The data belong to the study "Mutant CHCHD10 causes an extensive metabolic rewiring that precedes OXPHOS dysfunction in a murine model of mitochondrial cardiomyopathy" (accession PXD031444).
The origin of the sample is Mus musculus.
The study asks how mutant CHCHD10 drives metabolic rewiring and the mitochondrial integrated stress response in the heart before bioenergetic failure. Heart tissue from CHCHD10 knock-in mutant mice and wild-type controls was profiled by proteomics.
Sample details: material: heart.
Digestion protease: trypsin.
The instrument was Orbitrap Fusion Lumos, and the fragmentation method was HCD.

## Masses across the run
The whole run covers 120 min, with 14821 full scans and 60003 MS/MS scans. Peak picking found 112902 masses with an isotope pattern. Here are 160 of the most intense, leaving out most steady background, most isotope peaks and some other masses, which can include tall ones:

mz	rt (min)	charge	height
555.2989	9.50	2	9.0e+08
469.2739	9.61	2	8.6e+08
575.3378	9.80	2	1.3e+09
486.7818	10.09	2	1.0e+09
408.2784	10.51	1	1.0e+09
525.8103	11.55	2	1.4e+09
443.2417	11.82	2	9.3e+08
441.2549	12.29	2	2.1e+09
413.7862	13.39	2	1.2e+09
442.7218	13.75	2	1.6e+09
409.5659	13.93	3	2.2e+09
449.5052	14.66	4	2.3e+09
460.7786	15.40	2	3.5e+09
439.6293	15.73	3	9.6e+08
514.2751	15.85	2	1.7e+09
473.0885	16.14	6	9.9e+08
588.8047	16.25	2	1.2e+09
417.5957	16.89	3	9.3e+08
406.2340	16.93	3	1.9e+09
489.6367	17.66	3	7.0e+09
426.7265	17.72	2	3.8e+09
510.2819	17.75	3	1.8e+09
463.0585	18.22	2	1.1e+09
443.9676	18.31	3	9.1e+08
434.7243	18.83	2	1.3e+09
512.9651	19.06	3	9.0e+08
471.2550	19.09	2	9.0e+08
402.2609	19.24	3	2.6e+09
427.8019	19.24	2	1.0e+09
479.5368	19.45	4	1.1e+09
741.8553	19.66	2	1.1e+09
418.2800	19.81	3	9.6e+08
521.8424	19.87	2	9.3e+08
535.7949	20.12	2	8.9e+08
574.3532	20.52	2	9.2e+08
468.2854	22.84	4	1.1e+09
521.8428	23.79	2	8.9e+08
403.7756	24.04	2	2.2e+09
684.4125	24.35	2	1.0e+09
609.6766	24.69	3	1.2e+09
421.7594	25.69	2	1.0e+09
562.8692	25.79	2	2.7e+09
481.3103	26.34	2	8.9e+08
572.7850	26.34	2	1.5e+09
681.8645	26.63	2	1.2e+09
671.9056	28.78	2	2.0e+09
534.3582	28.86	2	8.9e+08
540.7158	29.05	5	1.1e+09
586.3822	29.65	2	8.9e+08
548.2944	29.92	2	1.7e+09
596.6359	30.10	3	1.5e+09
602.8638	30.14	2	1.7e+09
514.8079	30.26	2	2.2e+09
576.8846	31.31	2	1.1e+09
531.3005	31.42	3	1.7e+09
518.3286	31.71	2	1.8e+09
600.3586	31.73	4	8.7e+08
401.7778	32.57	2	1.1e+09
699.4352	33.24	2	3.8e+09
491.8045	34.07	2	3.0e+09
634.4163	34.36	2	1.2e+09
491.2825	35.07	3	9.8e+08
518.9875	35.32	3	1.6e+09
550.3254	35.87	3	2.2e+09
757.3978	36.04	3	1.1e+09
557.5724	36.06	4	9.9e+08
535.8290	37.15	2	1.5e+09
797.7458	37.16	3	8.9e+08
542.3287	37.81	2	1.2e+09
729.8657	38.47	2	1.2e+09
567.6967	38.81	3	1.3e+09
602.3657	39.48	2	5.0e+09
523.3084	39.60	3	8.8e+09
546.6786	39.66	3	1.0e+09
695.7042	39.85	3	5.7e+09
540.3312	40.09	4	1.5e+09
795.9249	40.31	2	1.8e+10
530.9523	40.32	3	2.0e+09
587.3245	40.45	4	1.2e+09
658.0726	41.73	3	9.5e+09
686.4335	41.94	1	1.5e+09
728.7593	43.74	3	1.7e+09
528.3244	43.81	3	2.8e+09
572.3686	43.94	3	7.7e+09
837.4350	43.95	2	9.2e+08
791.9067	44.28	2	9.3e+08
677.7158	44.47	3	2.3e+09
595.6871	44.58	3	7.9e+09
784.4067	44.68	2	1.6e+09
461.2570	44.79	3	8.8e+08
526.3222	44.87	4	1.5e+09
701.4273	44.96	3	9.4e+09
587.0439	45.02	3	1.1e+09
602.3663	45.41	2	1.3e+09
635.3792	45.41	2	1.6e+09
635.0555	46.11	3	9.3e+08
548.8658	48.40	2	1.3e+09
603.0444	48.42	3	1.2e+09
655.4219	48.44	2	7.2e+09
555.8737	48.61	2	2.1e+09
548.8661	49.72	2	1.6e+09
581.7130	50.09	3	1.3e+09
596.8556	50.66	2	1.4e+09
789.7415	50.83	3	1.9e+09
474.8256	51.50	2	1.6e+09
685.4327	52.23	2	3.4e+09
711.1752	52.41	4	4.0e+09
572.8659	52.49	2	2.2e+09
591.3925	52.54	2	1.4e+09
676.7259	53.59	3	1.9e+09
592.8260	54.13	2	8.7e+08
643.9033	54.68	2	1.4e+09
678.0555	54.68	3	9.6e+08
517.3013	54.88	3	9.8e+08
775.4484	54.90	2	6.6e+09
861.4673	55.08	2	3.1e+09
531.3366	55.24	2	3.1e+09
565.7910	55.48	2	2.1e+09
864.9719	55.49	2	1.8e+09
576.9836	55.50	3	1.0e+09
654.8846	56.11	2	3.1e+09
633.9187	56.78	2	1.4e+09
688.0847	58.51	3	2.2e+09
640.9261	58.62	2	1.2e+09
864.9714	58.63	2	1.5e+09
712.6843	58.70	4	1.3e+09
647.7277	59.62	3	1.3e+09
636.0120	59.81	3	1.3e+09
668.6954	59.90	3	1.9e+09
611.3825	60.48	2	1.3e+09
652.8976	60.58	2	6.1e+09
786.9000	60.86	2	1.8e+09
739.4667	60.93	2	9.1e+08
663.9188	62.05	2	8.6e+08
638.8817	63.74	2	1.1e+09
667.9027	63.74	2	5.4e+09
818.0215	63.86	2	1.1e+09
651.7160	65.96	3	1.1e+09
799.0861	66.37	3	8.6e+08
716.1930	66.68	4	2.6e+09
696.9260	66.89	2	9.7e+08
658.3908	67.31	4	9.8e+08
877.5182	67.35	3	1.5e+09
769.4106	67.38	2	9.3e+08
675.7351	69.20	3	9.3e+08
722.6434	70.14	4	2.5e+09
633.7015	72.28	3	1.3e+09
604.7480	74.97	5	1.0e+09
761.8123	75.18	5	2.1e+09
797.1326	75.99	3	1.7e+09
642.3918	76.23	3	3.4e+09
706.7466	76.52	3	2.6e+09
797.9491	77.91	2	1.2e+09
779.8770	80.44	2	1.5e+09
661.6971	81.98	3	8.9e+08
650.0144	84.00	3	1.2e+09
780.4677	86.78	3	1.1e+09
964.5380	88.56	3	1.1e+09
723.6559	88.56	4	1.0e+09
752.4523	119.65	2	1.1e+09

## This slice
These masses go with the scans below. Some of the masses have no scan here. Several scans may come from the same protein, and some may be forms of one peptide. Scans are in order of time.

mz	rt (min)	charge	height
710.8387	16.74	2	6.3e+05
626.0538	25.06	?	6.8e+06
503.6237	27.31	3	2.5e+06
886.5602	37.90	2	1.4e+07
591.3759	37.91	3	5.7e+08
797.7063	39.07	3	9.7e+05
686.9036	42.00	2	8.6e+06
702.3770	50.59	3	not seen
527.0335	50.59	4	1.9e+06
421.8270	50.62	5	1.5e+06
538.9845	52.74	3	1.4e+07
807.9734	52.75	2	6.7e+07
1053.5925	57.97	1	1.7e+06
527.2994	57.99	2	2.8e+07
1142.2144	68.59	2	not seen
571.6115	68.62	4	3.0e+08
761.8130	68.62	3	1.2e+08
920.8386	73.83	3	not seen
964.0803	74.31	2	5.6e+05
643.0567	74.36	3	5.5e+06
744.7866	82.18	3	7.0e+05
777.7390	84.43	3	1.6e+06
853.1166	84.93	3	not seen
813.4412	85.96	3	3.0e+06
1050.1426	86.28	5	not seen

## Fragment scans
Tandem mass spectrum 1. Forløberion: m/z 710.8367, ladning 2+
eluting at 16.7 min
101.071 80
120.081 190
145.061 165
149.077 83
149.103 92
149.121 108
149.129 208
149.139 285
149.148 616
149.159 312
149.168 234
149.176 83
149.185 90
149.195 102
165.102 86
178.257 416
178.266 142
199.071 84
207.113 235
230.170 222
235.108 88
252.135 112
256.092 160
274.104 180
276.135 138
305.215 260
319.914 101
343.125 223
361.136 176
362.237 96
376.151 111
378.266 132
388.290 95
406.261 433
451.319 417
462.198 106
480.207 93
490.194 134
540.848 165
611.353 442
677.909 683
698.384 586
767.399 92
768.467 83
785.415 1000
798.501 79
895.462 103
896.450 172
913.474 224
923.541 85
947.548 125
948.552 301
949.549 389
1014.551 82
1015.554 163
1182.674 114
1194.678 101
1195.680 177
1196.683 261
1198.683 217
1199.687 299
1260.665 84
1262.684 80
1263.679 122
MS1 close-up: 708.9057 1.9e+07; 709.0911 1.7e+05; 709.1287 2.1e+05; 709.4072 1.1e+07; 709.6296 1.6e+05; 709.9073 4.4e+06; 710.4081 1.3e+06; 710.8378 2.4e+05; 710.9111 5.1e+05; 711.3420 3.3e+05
What it could be:
1. SGESFQSSC(cam)K(tmtpro) 99%
Protein: CCN family member 2 (Ccn2, P29268)
Peak assignments: 101.071 [immonium Q] | 120.081 [immonium F] | 145.061 [b2] | 256.092 [b3-H2O] | 274.104 [b3] | 305.215 [intact tag] | 343.125 [b4-H2O] | 361.136 [b4] | 451.319 [y1] | 490.194 [b5-H2O] | 611.353 [y2] | 698.384 [y3] | 767.399 [y4-H2O] | 785.415 [y4] | 895.462 [y5-H2O] | 896.450 [y5-NH3] | 913.474 [y5]

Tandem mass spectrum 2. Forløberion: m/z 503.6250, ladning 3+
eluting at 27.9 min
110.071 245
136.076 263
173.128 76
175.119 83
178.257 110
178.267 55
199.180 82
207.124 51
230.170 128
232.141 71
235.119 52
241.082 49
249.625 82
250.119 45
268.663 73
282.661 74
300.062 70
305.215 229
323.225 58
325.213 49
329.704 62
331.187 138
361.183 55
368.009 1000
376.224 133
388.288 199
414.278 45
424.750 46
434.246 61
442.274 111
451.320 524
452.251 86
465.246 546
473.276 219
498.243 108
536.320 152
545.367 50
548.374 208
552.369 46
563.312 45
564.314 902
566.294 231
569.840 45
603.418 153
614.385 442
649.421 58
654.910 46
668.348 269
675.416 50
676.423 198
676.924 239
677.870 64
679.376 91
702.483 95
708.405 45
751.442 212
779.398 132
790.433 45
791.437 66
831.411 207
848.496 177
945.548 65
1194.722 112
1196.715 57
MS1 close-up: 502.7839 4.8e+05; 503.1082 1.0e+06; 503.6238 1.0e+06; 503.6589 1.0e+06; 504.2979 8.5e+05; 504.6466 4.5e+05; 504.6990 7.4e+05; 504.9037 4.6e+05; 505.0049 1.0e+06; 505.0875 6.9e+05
What it could be:
1. (tmtpro)-C(cam)VPPHYK(tmtpro) 99%
Protein: Mitochondrial import inner membrane translocase subunit Tim10 (Timm10, P62073)
Peak assignments: 110.071 [immonium H] | 136.076 [immonium Y] | 207.124 [internal PH-CO] | 235.119 [internal PH] | 305.215 [intact tag] | 376.224 [y3²⁺] | 424.750 [y4²⁺] | 451.320 [y1] | 465.246 [b1] | 473.276 [y5²⁺] | 536.320 [a2] | 564.314 [b2] | 614.385 [y2] | 751.442 [y3] | 848.496 [y4] | 945.548 [y5]

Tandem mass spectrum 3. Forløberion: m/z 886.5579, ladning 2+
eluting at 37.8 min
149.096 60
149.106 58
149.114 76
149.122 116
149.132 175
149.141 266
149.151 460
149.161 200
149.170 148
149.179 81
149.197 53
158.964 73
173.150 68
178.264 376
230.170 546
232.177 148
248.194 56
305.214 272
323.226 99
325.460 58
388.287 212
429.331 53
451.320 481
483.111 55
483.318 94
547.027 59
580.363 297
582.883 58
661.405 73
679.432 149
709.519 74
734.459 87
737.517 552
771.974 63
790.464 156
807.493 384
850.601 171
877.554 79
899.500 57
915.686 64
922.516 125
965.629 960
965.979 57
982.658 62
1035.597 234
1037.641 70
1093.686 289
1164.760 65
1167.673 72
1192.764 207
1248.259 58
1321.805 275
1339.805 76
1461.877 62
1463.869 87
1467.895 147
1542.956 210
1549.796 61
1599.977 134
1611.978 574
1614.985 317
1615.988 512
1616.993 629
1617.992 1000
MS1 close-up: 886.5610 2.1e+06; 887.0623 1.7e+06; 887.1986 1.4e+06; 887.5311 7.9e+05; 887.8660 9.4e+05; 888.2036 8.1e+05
What it could be:
1. (tmtpro)-K(tmtpro)LDQVEK(tmtpro) 99%
Protein: ATP synthase peripheral stalk subunit OSCP, mitochondrial (Atp5po, Q9DB20)
Peak assignments: 305.214 [intact tag] | 451.320 [y1] | 580.363 [y2] | 661.405 [b6²⁺] | 679.432 [y3] | 709.519 [a1] | 737.517 [b1] | 790.464 [y4-NH3] | 807.493 [y4] | 850.601 [b2] | 877.554 [precursor-H2O²⁺] | 922.516 [y5] | 965.629 [b3] | 1035.597 [y6] | 1093.686 [b4] | 1164.760 [a5] | 1192.764 [b5] | 1321.805 [b6]

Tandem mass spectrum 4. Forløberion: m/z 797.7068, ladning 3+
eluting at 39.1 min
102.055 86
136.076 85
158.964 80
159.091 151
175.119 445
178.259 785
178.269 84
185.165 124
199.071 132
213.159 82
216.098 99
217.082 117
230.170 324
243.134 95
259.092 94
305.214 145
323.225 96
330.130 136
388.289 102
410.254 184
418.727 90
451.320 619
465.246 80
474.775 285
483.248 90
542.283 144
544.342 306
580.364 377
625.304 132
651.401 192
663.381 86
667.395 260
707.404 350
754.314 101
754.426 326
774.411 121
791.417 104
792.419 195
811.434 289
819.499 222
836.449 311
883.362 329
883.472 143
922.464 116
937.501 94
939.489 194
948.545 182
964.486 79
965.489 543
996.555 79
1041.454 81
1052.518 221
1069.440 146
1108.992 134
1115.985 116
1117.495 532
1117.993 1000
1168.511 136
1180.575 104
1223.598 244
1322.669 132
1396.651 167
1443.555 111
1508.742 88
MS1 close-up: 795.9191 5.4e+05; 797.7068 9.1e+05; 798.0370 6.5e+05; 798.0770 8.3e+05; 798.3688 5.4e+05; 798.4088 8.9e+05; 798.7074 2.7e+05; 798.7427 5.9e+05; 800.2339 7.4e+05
What it could be:
1. (tmtpro)-C(cam)C(cam)EEWVC(cam)DEPK(tmtpro)DR 99%
Protein: CCN family member 2 (Ccn2, P29268)
Peak assignments: 102.055 [immonium E] | 159.091 [immonium W] | 175.119 [y1] | 305.214 [intact tag] | 410.254 [y4²⁺] | 465.246 [b1] | 474.775 [y5²⁺] | 754.314 [b3] | 819.499 [y4] | 883.362 [b4] | 948.545 [y5] | 1069.440 [b5] | 1108.992 [b12²⁺] | 1168.511 [b6] | 1223.598 [y7] | 1322.669 [y8] | 1443.555 [b8] | 1508.742 [y9]

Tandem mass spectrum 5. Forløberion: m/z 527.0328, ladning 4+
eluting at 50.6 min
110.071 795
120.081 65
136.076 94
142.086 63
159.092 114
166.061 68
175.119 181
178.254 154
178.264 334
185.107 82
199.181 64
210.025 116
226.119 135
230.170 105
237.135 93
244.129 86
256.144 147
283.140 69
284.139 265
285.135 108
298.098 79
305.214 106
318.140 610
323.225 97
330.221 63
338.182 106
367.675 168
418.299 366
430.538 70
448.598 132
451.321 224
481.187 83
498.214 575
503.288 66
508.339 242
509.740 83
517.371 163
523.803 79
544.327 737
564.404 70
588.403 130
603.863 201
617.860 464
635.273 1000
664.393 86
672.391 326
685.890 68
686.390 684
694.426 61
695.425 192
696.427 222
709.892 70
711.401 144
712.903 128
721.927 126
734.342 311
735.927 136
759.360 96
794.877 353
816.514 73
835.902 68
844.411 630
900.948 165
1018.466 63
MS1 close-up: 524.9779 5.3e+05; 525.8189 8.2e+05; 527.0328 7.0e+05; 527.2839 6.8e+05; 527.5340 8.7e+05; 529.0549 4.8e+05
What it could be:
1. (tmtpro)-IVALDRDFHVHC(cam)YR 99%
Protein: Lipoma-preferred partner homolog (Lpp, Q8BFW7)
Peak assignments: 110.071 [immonium H] | 120.081 [immonium F] | 136.076 [immonium Y] | 175.119 [y1] | 237.135 [internal HV] | 285.135 [internal FH] | 298.098 [internal HC(cam)] | 305.214 [intact tag] | 318.140 [y4²⁺] | 338.182 [y2] | 367.675 [y5²⁺] | 418.299 [b1] | 430.538 [y9³⁺] | 481.187 [y3-NH3] | 498.214 [y3] | 509.740 [y7²⁺] | 517.371 [b2] | 544.327 [b7²⁺] | 588.403 [b3] | 617.860 [b8²⁺] | 635.273 [y4] | 686.390 [b9²⁺] | 734.342 [y5] | 735.927 [b10²⁺] | 759.360 [y11²⁺] | 794.877 [y12²⁺] | 816.514 [b5] | 835.902 [y13-NH3²⁺] | 844.411 [y13²⁺] | 1018.466 [y7]

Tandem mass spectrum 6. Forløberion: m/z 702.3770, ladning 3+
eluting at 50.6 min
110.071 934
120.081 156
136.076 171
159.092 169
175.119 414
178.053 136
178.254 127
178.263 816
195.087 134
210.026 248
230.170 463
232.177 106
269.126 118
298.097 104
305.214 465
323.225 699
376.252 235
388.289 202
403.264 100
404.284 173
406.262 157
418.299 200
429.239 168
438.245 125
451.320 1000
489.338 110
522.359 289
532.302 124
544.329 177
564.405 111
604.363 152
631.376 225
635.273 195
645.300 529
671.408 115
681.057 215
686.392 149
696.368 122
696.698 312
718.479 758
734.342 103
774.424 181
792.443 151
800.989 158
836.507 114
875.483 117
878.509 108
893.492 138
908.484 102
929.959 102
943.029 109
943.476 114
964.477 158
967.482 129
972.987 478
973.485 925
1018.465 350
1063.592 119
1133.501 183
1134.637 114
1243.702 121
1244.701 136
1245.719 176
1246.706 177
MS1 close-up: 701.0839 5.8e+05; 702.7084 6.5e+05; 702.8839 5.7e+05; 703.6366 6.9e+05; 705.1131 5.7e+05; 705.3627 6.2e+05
Same neutral mass as scan 5, in a different charge state and at about the same time. Shared peaks include scan 5's b1, b7²⁺, b9²⁺, y1, y4, y5 and y7.
What it could be:
1. (tmtpro)-IVALDRDFHVHC(cam)YR 98%
Protein: Lipoma-preferred partner homolog (Lpp, Q8BFW7)
Peak assignments: 110.071 [immonium H] | 120.081 [immonium F] | 136.076 [immonium Y] | 175.119 [y1] | 305.214 [intact tag] | 418.299 [b1] | 544.329 [b7²⁺] | 635.273 [y4] | 645.300 [y9²⁺] | 686.392 [b9²⁺] | 696.368 [precursor-H2O³⁺] | 696.698 [precursor-NH3³⁺] | 734.342 [y5] | 1018.465 [y7] | 1133.501 [y8]

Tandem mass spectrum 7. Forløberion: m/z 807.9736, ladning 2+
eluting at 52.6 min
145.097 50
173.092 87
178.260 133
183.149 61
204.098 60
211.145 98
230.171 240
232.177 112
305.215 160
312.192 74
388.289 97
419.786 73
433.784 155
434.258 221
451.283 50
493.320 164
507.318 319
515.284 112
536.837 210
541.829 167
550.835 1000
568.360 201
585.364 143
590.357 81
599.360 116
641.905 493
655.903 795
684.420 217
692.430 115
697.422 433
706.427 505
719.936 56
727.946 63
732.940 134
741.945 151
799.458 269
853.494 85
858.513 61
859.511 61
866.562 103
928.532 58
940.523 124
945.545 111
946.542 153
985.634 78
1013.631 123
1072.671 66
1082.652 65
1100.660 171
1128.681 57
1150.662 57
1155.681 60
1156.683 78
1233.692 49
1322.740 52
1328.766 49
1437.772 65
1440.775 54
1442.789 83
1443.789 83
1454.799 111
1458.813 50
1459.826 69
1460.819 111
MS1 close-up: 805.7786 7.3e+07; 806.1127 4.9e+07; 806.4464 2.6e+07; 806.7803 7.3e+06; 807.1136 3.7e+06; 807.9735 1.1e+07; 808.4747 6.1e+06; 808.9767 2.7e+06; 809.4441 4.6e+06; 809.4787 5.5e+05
What it could be:
1. (tmtpro)-EK(tmtpro)FSPLTAN 99%
Protein: ATP synthase peripheral stalk subunit OSCP, mitochondrial (Atp5po, Q9DB20)
Peak assignments: 145.097 [internal TA-CO] | 173.092 [internal TA] | 183.149 [internal PL-CO] | 204.098 [y2] | 211.145 [internal PL] | 305.215 [intact tag] | 312.192 [internal PLT] | 434.258 [b1] | 515.284 [y5] | 541.829 [b4-H2O²⁺] | 550.835 [b4²⁺] | 590.357 [b5-H2O²⁺] | 599.360 [b5²⁺] | 655.903 [b6²⁺] | 697.422 [b7-H2O²⁺] | 706.427 [b7²⁺] | 732.940 [b8-H2O²⁺] | 741.945 [b8²⁺] | 799.458 [precursor-NH3²⁺] | 866.562 [b2] | 985.634 [a3] | 1013.631 [b3] | 1072.671 [a4] | 1082.652 [b4-H2O] | 1100.660 [b4]

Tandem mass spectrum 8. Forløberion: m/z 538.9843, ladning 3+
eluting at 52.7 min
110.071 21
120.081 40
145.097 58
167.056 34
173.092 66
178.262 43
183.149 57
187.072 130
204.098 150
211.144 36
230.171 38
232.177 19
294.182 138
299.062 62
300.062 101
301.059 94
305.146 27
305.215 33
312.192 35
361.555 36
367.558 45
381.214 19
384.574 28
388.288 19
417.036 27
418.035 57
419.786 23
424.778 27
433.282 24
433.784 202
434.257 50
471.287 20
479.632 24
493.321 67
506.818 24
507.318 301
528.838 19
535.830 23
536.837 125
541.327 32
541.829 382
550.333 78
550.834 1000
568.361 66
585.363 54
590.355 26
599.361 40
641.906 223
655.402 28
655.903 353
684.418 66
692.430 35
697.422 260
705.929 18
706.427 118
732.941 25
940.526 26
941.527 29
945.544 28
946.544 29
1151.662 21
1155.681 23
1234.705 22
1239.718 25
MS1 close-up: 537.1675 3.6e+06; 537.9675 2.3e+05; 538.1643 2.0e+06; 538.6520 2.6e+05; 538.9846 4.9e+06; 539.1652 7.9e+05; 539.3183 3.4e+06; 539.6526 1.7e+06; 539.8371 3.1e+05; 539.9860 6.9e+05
Same neutral mass as scan 7, in a different charge state and at about the same time. The peaks in common include scan 7's b1, b4²⁺, b5²⁺, b6²⁺, b7²⁺ and y2.
What it could be:
1. (tmtpro)-EK(tmtpro)FSPLTAN 99%
Protein: ATP synthase peripheral stalk subunit OSCP, mitochondrial (Atp5po, Q9DB20)
Peak assignments: 120.081 [immonium F] | 145.097 [internal TA-CO] | 173.092 [internal TA] | 183.149 [internal PL-CO] | 187.072 [y2-NH3] | 204.098 [y2] | 211.144 [internal PL] | 294.182 [internal PLT-H2O] | 305.146 [y3] | 305.215 [intact tag] | 312.192 [internal PLT] | 424.778 [b2-H2O²⁺] | 433.784 [b2²⁺] | 434.257 [b1] | 507.318 [b3²⁺] | 541.829 [b4-H2O²⁺] | 550.834 [b4²⁺] | 590.355 [b5-H2O²⁺] | 599.361 [b5²⁺] | 655.903 [b6²⁺] | 697.422 [b7-H2O²⁺] | 706.427 [b7²⁺] | 732.941 [b8-H2O²⁺]

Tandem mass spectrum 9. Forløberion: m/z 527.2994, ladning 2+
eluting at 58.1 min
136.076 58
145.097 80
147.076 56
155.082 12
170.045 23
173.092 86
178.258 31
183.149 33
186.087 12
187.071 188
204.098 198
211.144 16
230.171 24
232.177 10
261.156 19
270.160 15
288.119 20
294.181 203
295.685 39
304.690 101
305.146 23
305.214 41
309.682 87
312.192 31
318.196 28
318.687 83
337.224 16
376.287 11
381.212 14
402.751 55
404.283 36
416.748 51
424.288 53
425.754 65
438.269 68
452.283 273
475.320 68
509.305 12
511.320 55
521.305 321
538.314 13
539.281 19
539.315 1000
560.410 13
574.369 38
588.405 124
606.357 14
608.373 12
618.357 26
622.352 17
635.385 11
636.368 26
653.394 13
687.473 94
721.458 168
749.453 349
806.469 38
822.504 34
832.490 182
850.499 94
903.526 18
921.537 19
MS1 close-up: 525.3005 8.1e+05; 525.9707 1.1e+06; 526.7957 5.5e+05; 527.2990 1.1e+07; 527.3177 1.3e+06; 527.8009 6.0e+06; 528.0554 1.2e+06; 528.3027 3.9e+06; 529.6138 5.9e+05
Compared with scan 7, the neutral mass is about 561.35 Da lighter. Recurring here: that scan's y2. Shifted by that mass: scan 7's b3 to 452.283 (b1 here), b4 to 539.315 (b2 here).
What it could be:
1. (tmtpro)-FSPLTAN 99%
Protein: ATP synthase peripheral stalk subunit OSCP, mitochondrial (Atp5po, Q9DB20)
Peak assignments: 145.097 [internal TA-CO] | 155.082 [internal TA-H2O] | 173.092 [internal TA] | 183.149 [internal PL-CO] | 186.087 [y2-H2O] | 187.071 [y2-NH3] | 204.098 [y2] | 211.144 [internal PL] | 288.119 [y3-NH3] | 294.181 [internal PLT-H2O] | 305.146 [y3] | 305.214 [intact tag] | 312.192 [internal PLT] | 424.288 [a1] | 452.283 [b1] | 511.320 [a2] | 521.305 [b2-H2O] | 539.315 [b2] | 608.373 [a3] | 618.357 [b3-H2O] | 636.368 [b3] | 721.458 [a4] | 749.453 [b4] | 822.504 [a5] | 832.490 [b5-H2O] | 850.499 [b5] | 903.526 [b6-H2O] | 921.537 [b6]

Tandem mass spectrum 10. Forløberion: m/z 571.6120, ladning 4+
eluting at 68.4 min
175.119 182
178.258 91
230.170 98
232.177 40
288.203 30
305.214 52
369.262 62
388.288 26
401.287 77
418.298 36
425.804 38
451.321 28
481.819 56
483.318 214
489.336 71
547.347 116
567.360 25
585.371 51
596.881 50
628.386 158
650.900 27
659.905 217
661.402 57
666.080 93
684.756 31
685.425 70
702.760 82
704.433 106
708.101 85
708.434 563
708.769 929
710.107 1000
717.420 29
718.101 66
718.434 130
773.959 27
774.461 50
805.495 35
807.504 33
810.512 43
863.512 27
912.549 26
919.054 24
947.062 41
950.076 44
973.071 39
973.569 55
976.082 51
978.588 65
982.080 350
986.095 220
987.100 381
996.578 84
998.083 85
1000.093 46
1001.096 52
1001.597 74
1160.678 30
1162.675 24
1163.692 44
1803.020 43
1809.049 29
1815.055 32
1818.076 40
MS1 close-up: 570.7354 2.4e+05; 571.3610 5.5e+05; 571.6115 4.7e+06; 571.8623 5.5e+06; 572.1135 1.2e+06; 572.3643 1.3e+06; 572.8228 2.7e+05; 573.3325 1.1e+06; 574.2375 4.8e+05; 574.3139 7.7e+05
What it could be:
1. (tmtpro)-K(tmtpro)LDQVEK(tmtpro)ELLR 99%
Protein: ATP synthase peripheral stalk subunit OSCP, mitochondrial (Atp5po, Q9DB20)
Peak assignments: 175.119 [y1] | 288.203 [y2] | 305.214 [intact tag] | 369.262 [b1²⁺] | 401.287 [y3] | 425.804 [b2²⁺] | 481.819 [y5²⁺] | 483.318 [b3²⁺] | 547.347 [b4²⁺] | 567.360 [precursor-NH3⁴⁺] | 585.371 [b7³⁺] | 596.881 [b5²⁺] | 628.386 [b8³⁺] | 650.900 [y8-H2O²⁺] | 659.905 [y8²⁺] | 661.402 [b6²⁺] | 666.080 [b9³⁺] | 717.420 [y9²⁺] | 773.959 [y10²⁺] | 774.461 [y10²⁺+i]

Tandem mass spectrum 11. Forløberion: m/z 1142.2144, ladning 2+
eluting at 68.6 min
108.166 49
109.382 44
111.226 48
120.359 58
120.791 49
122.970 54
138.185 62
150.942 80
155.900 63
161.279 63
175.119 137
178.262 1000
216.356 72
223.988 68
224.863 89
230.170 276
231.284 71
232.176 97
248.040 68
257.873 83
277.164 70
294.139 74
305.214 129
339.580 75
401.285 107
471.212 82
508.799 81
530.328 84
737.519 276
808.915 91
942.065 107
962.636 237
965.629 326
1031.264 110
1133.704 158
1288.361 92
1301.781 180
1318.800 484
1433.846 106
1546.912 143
Relative to scan 3, the neutral mass is about 511.31 Da heavier. Recurring here: scan 3's b1 and b3. Moved by the same mass: that scan's y1 to 962.636 (y5 here), y4 to 1318.800 (y8 here), y5 to 1433.846 (y9 here), y6 to 1546.912 (y10 here).
What it could be:
1. (tmtpro)-K(tmtpro)LDQVEK(tmtpro)ELLR 99%
Protein: ATP synthase peripheral stalk subunit OSCP, mitochondrial (Atp5po, Q9DB20)
Peak assignments: 175.119 [y1] | 305.214 [intact tag] | 401.285 [y3] | 530.328 [y4] | 737.519 [b1] | 942.065 [b8²⁺] | 962.636 [y5] | 965.629 [b3] | 1133.704 [precursor-NH3²⁺] | 1301.781 [y8-NH3] | 1318.800 [y8] | 1433.846 [y9] | 1546.912 [y10]

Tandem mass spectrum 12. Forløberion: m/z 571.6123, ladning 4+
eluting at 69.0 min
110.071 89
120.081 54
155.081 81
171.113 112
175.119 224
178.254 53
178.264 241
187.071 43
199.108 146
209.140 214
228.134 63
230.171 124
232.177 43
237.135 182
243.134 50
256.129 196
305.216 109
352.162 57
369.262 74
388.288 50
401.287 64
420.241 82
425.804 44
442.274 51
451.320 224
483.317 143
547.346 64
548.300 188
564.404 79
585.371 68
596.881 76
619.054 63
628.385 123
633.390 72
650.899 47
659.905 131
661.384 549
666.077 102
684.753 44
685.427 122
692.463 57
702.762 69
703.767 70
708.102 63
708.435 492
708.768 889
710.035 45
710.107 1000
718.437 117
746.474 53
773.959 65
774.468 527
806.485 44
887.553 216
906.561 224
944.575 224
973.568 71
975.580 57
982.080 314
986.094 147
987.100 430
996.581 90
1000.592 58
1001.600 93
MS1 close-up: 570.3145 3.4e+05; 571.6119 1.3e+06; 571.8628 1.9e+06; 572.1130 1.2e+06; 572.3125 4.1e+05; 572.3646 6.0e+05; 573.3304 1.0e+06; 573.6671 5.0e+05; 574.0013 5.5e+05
The same precursor as scan 10. The peaks in common include that scan's b5²⁺, b7³⁺, b8³⁺, b9³⁺, y1, y3, y8²⁺ and y10²⁺.
What it could be:
1. (tmtpro)-K(tmtpro)LDQVEK(tmtpro)ELLR 90%
Protein: ATP synthase peripheral stalk subunit OSCP, mitochondrial (Atp5po, Q9DB20)
Peak assignments: 175.119 [y1] | 305.216 [intact tag] | 369.262 [b1²⁺] | 401.287 [y3] | 425.804 [b2²⁺] | 483.317 [b3²⁺] | 547.346 [b4²⁺] | 585.371 [b7³⁺] | 596.881 [b5²⁺] | 628.385 [b8³⁺] | 650.899 [y8-H2O²⁺] | 659.905 [y8²⁺] | 666.077 [b9³⁺] | 703.767 [b10³⁺] | 773.959 [y10²⁺]

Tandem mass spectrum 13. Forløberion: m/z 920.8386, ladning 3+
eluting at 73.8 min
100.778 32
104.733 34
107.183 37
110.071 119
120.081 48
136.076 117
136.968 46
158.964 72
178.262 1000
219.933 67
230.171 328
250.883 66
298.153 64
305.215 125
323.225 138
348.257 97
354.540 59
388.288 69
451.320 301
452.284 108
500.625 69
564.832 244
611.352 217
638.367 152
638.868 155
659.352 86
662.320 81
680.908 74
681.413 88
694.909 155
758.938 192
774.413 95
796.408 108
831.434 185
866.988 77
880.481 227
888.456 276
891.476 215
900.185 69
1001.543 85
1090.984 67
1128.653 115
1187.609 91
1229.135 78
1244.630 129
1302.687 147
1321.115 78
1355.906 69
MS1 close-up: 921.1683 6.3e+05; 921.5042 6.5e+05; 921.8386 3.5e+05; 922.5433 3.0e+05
What it could be:
1. (tmtpro)-FK(tmtpro)EDFLQGGEIGGYC(cam)K(tmtpro) 99%
Protein: EGF domain-specific O-linked N-acetylglucosamine transferase (Eogt, Q8BYW9)
Peak assignments: 120.081 [immonium F] | 136.076 [immonium Y] | 305.215 [intact tag] | 451.320 [y1] | 452.284 [b1] | 564.832 [b4²⁺] | 611.352 [y2] | 638.367 [b5²⁺] | 638.868 [b5²⁺+i] | 694.909 [b6²⁺] | 758.938 [b7²⁺] | 774.413 [y3] | 831.434 [y4] | 880.481 [b10²⁺] | 888.456 [y5] | 1001.543 [y6] | 1128.653 [b4] | 1187.609 [y8] | 1244.630 [y9]

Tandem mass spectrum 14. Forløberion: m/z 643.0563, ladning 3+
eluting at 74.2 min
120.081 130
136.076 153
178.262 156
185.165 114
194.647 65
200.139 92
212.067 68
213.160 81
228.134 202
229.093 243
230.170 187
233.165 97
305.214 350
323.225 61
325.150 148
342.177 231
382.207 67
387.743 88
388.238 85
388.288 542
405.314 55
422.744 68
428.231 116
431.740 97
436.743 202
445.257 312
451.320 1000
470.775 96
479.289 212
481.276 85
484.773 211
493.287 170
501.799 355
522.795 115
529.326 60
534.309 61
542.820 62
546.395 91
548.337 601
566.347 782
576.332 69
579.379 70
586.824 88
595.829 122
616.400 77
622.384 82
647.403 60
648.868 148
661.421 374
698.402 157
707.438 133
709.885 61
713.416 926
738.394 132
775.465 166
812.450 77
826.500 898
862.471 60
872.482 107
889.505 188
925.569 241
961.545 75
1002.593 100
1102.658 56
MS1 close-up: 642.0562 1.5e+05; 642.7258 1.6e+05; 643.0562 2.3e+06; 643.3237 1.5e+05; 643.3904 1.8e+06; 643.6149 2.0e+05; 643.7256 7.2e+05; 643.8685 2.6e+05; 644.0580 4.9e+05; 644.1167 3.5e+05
What it could be:
1. DK(tmtpro)LNNLVLFDK(tmtpro) 99%
Protein: Small ribosomal subunit protein eS25 (Rps25, P62852)
Peak assignments: 120.081 [immonium F] | 185.165 [internal LV-CO] | 200.139 [internal LN-CO] | 213.160 [internal LV] | 228.134 [internal LN] | 229.093 [internal NN] | 305.214 [intact tag] | 342.177 [internal LNN] | 388.238 [b4²⁺] | 436.743 [b5-NH3²⁺] | 445.257 [b5²⁺] | 451.320 [y1] | 493.287 [b6-NH3²⁺] | 501.799 [b6²⁺] | 542.820 [b7-NH3²⁺] | 546.395 [internal K(tmtpro)L] | 548.337 [b2] | 566.347 [y2] | 661.421 [b3] | 713.416 [y3] | 775.465 [b4] | 826.500 [y4] | 872.482 [b5-NH3] | 889.505 [b5] | 925.569 [y5] | 1002.593 [b6]

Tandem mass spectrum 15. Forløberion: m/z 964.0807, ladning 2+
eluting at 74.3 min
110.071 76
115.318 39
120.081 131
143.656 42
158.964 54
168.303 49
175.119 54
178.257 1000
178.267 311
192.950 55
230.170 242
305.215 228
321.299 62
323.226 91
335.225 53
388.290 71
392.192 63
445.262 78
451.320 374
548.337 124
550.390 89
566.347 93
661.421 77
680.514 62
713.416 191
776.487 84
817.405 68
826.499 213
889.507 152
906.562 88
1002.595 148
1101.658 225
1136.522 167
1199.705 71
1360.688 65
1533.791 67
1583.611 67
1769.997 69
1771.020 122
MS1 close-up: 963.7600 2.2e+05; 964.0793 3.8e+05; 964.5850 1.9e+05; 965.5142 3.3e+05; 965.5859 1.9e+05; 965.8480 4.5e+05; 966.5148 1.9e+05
The same neutral mass as scan 14, in a different charge state and at about the same time. Recurring here: scan 14's b2, b3, b5, b6, y1, y2, y3 and y4.
What it could be:
1. DK(tmtpro)LNNLVLFDK(tmtpro) 99%
Protein: Small ribosomal subunit protein eS25 (Rps25, P62852)
Peak assignments: 120.081 [immonium F] | 305.215 [intact tag] | 451.320 [y1] | 548.337 [b2] | 566.347 [y2] | 661.421 [b3] | 713.416 [y3] | 826.499 [y4] | 889.507 [b5] | 906.562 [y10²⁺] | 1002.595 [b6] | 1101.658 [b7]

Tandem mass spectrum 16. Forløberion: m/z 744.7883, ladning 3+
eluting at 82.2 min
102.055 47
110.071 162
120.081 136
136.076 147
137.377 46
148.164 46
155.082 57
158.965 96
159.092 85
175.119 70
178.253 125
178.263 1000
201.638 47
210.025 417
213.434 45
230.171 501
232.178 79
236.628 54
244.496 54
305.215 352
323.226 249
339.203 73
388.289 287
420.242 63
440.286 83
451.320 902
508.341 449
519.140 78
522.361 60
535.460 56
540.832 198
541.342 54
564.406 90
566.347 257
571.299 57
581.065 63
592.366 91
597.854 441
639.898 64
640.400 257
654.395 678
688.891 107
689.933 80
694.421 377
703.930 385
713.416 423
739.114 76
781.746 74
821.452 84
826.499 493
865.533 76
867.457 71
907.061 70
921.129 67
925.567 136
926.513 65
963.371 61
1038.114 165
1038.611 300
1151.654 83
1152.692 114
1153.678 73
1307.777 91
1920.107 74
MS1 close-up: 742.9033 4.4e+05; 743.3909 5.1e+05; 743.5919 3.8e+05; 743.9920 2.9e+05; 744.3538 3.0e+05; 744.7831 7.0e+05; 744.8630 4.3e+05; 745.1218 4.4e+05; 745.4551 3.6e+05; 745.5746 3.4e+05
Compared with scan 14, the neutral mass is about 305.20 Da heavier. The peaks in common include that scan's y1, y2, y3, y4 and y5. Shifted by that mass, divided by the ion's charge: that scan's b4²⁺ to 540.832, b5²⁺ to 597.854, b6 to 1307.777, b6²⁺ to 654.395.
What it could be:
1. (tmtpro)-DK(tmtpro)LN(deam)NLVLFDK(tmtpro) 95%
Protein: Small ribosomal subunit protein eS25 (Rps25, P62852)
Peak assignments: 120.081 [immonium F] | 305.215 [intact tag] | 420.242 [b1] | 440.286 [internal NLVL] | 451.320 [y1] | 540.832 [b4²⁺] | 566.347 [y2] | 597.854 [b5²⁺] | 654.395 [b6²⁺] | 703.930 [b7²⁺] | 713.416 [y3] | 739.114 [precursor-NH3³⁺] | 826.499 [y4] | 907.061 [y10²⁺] | 925.567 [y5] | 1152.692 [y7] | 1307.777 [b6]

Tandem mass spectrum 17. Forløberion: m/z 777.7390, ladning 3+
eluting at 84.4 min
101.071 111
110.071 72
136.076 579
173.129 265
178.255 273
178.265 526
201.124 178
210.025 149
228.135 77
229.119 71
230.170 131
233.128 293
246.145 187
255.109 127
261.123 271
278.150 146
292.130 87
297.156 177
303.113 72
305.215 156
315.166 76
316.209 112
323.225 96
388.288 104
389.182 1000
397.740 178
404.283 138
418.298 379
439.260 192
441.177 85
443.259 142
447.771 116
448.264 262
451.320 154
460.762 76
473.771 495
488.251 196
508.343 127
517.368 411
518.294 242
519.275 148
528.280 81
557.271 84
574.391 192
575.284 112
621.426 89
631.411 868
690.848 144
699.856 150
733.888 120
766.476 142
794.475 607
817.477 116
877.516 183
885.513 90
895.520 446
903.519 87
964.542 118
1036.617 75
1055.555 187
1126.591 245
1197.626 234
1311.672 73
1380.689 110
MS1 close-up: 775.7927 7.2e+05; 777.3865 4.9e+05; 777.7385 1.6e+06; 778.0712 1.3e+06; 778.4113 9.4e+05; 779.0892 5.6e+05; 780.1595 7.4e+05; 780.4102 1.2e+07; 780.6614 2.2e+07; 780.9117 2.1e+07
What it could be: unknown

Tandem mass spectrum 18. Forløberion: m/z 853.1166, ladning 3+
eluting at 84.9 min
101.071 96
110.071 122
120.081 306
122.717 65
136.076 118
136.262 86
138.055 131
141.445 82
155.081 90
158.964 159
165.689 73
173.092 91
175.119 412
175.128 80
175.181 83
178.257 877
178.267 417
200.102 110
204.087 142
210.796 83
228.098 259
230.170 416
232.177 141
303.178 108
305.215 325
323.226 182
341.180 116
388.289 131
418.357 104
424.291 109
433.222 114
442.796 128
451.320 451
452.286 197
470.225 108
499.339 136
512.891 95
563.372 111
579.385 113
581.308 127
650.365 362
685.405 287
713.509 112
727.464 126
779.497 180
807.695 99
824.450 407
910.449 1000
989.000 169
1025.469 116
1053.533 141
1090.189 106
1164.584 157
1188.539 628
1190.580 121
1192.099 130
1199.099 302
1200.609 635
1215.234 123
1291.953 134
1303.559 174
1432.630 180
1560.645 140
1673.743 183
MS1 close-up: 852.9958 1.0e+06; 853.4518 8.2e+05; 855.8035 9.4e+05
What it could be:
1. (tmtpro)-FK(tmtpro)LQEDYDMESLFQR 99%
Protein: Leukocyte elastase inhibitor (Serpinb9, O08797)
Peak assignments: 101.071 [immonium Q] | 120.081 [immonium F] | 136.076 [immonium Y] | 175.119 [y1] | 303.178 [y2] | 305.215 [intact tag] | 424.291 [a1] | 433.222 [y3-NH3] | 442.796 [b2²⁺] | 452.286 [b1] | 499.339 [b3²⁺] | 563.372 [b4²⁺] | 650.365 [y5] | 685.405 [b6²⁺] | 824.450 [b8²⁺] | 910.449 [y7] | 989.000 [b11-H2O²⁺] | 1025.469 [y8] | 1053.533 [y14²⁺] | 1188.539 [y9] | 1192.099 [b14²⁺] | 1303.559 [y10] | 1432.630 [y11] | 1560.645 [y12] | 1673.743 [y13]

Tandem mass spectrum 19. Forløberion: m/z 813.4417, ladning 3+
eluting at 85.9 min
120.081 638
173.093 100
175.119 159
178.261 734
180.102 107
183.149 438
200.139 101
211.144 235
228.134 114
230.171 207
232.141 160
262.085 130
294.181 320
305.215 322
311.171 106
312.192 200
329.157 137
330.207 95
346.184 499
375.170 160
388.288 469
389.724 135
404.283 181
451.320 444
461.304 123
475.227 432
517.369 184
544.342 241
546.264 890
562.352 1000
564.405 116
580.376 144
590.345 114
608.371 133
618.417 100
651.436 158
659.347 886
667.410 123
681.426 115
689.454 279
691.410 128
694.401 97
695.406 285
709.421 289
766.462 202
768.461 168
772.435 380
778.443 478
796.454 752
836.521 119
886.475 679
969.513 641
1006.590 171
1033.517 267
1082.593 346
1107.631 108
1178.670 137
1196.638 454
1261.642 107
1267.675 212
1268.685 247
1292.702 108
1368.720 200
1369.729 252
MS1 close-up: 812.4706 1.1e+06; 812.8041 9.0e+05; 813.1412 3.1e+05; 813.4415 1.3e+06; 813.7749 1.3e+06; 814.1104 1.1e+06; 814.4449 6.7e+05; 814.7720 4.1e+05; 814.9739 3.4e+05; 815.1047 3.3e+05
What it could be:
1. EK(tmtpro)FSPLTANLM(ox)NLLAENGR 99%
Protein: ATP synthase peripheral stalk subunit OSCP, mitochondrial (Atp5po, Q9DB20)
Peak assignments: 120.081 [immonium F] | 173.093 [internal TA] | 175.119 [y1] | 183.149 [internal PL-CO] | 200.139 [internal NL-CO] | 211.144 [internal PL] | 228.134 [internal NL] | 232.141 [y2] | 262.085 [internal M(ox)N] | 294.181 [internal PLT-H2O] | 305.215 [intact tag] | 312.192 [internal PLT] | 329.157 [y3-NH3] | 346.184 [y3] | 375.170 [internal NLM(ox)] | 389.724 [b4-H2O²⁺] | 475.227 [y4] | 544.342 [b2-H2O] | 546.264 [y5] | 562.352 [b2] | 580.376 [internal K(tmtpro)F] | 659.347 [y6] | 667.410 [internal K(tmtpro)FS] | 681.426 [a3] | 691.410 [b3-H2O] | 694.401 [b10-H2O²⁺] | 709.421 [b3] | 768.461 [a4] | 772.435 [y7] | 778.443 [b4-H2O] | 796.454 [b4] | 886.475 [y8] | 969.513 [y9-CH4SO] | 1006.590 [b6] | 1033.517 [y9] | 1082.593 [y10-CH4SO] | 1107.631 [b7] | 1178.670 [b8] | 1196.638 [y11-CH4SO] | 1267.675 [y12-CH4SO] | 1268.685 [y12-CH4SO+i] | 1368.720 [y13-CH4SO] | 1369.729 [y13-CH4SO+i]

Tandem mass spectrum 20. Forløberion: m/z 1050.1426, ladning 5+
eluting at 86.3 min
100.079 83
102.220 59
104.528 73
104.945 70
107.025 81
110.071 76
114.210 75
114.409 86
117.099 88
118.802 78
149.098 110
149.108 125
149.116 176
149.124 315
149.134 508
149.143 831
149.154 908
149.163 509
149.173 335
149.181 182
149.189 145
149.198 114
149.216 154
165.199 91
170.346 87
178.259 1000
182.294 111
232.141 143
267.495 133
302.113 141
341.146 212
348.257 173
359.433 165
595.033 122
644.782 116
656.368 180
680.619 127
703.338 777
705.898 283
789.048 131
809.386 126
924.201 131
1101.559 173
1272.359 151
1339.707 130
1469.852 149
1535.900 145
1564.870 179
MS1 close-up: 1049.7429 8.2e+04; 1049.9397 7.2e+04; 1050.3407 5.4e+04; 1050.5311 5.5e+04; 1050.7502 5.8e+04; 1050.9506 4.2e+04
What it could be: no peptide assigned

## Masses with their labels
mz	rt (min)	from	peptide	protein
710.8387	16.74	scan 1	SGESFQSSC(cam)K(tmtpro)	Ccn2
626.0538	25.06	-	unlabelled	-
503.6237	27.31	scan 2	(tmtpro)-C(cam)VPPHYK(tmtpro)	Timm10
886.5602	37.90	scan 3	(tmtpro)-K(tmtpro)LDQVEK(tmtpro)	Atp5po
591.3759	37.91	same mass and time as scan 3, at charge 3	(tmtpro)-K(tmtpro)LDQVEK(tmtpro)	Atp5po
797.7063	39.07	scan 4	(tmtpro)-C(cam)C(cam)EEWVC(cam)DEPK(tmtpro)DR	Ccn2
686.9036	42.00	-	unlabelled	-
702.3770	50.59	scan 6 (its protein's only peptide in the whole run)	(tmtpro)-IVALDRDFHVHC(cam)YR	Lpp (rests on one peptide)
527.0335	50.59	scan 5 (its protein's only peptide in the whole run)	(tmtpro)-IVALDRDFHVHC(cam)YR	Lpp (rests on one peptide)
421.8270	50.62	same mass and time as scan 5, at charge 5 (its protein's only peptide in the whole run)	(tmtpro)-IVALDRDFHVHC(cam)YR	Lpp (rests on one peptide)
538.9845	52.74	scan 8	(tmtpro)-EK(tmtpro)FSPLTAN	Atp5po
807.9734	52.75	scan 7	(tmtpro)-EK(tmtpro)FSPLTAN	Atp5po
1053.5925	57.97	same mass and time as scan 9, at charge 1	(tmtpro)-FSPLTAN	Atp5po
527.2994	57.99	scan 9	(tmtpro)-FSPLTAN	Atp5po
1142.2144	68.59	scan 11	(tmtpro)-K(tmtpro)LDQVEK(tmtpro)ELLR	Atp5po
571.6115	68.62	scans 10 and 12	(tmtpro)-K(tmtpro)LDQVEK(tmtpro)ELLR	Atp5po
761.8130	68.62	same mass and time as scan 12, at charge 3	(tmtpro)-K(tmtpro)LDQVEK(tmtpro)ELLR	Atp5po
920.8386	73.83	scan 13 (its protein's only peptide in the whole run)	(tmtpro)-FK(tmtpro)EDFLQGGEIGGYC(cam)K(tmtpro)	Eogt (rests on one peptide)
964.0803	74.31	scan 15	DK(tmtpro)LNNLVLFDK(tmtpro)	Rps25
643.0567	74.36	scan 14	DK(tmtpro)LNNLVLFDK(tmtpro)	Rps25
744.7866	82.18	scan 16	(tmtpro)-DK(tmtpro)LN(deam)NLVLFDK(tmtpro)	Rps25
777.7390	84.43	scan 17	unlabelled	-
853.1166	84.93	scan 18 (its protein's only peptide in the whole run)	(tmtpro)-FK(tmtpro)LQEDYDMESLFQR	Serpinb9 (rests on one peptide)
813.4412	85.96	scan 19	EK(tmtpro)FSPLTANLM(ox)NLLAENGR	Atp5po
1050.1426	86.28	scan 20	unlabelled	-

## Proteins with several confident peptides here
- Scans 1 and 4: 2 peptides of CCN family member 2 (Ccn2, P29268). These scans cover residues 111-120 and 159-171 of its 348 residues.
- Scans 3, 7, 8, 9, 10, 11, 12 and 19: 5 peptides of ATP synthase peripheral stalk subunit OSCP, mitochondrial (Atp5po, Q9DB20). These scans cover residues 54-64 and 99-117 of its 213 residues.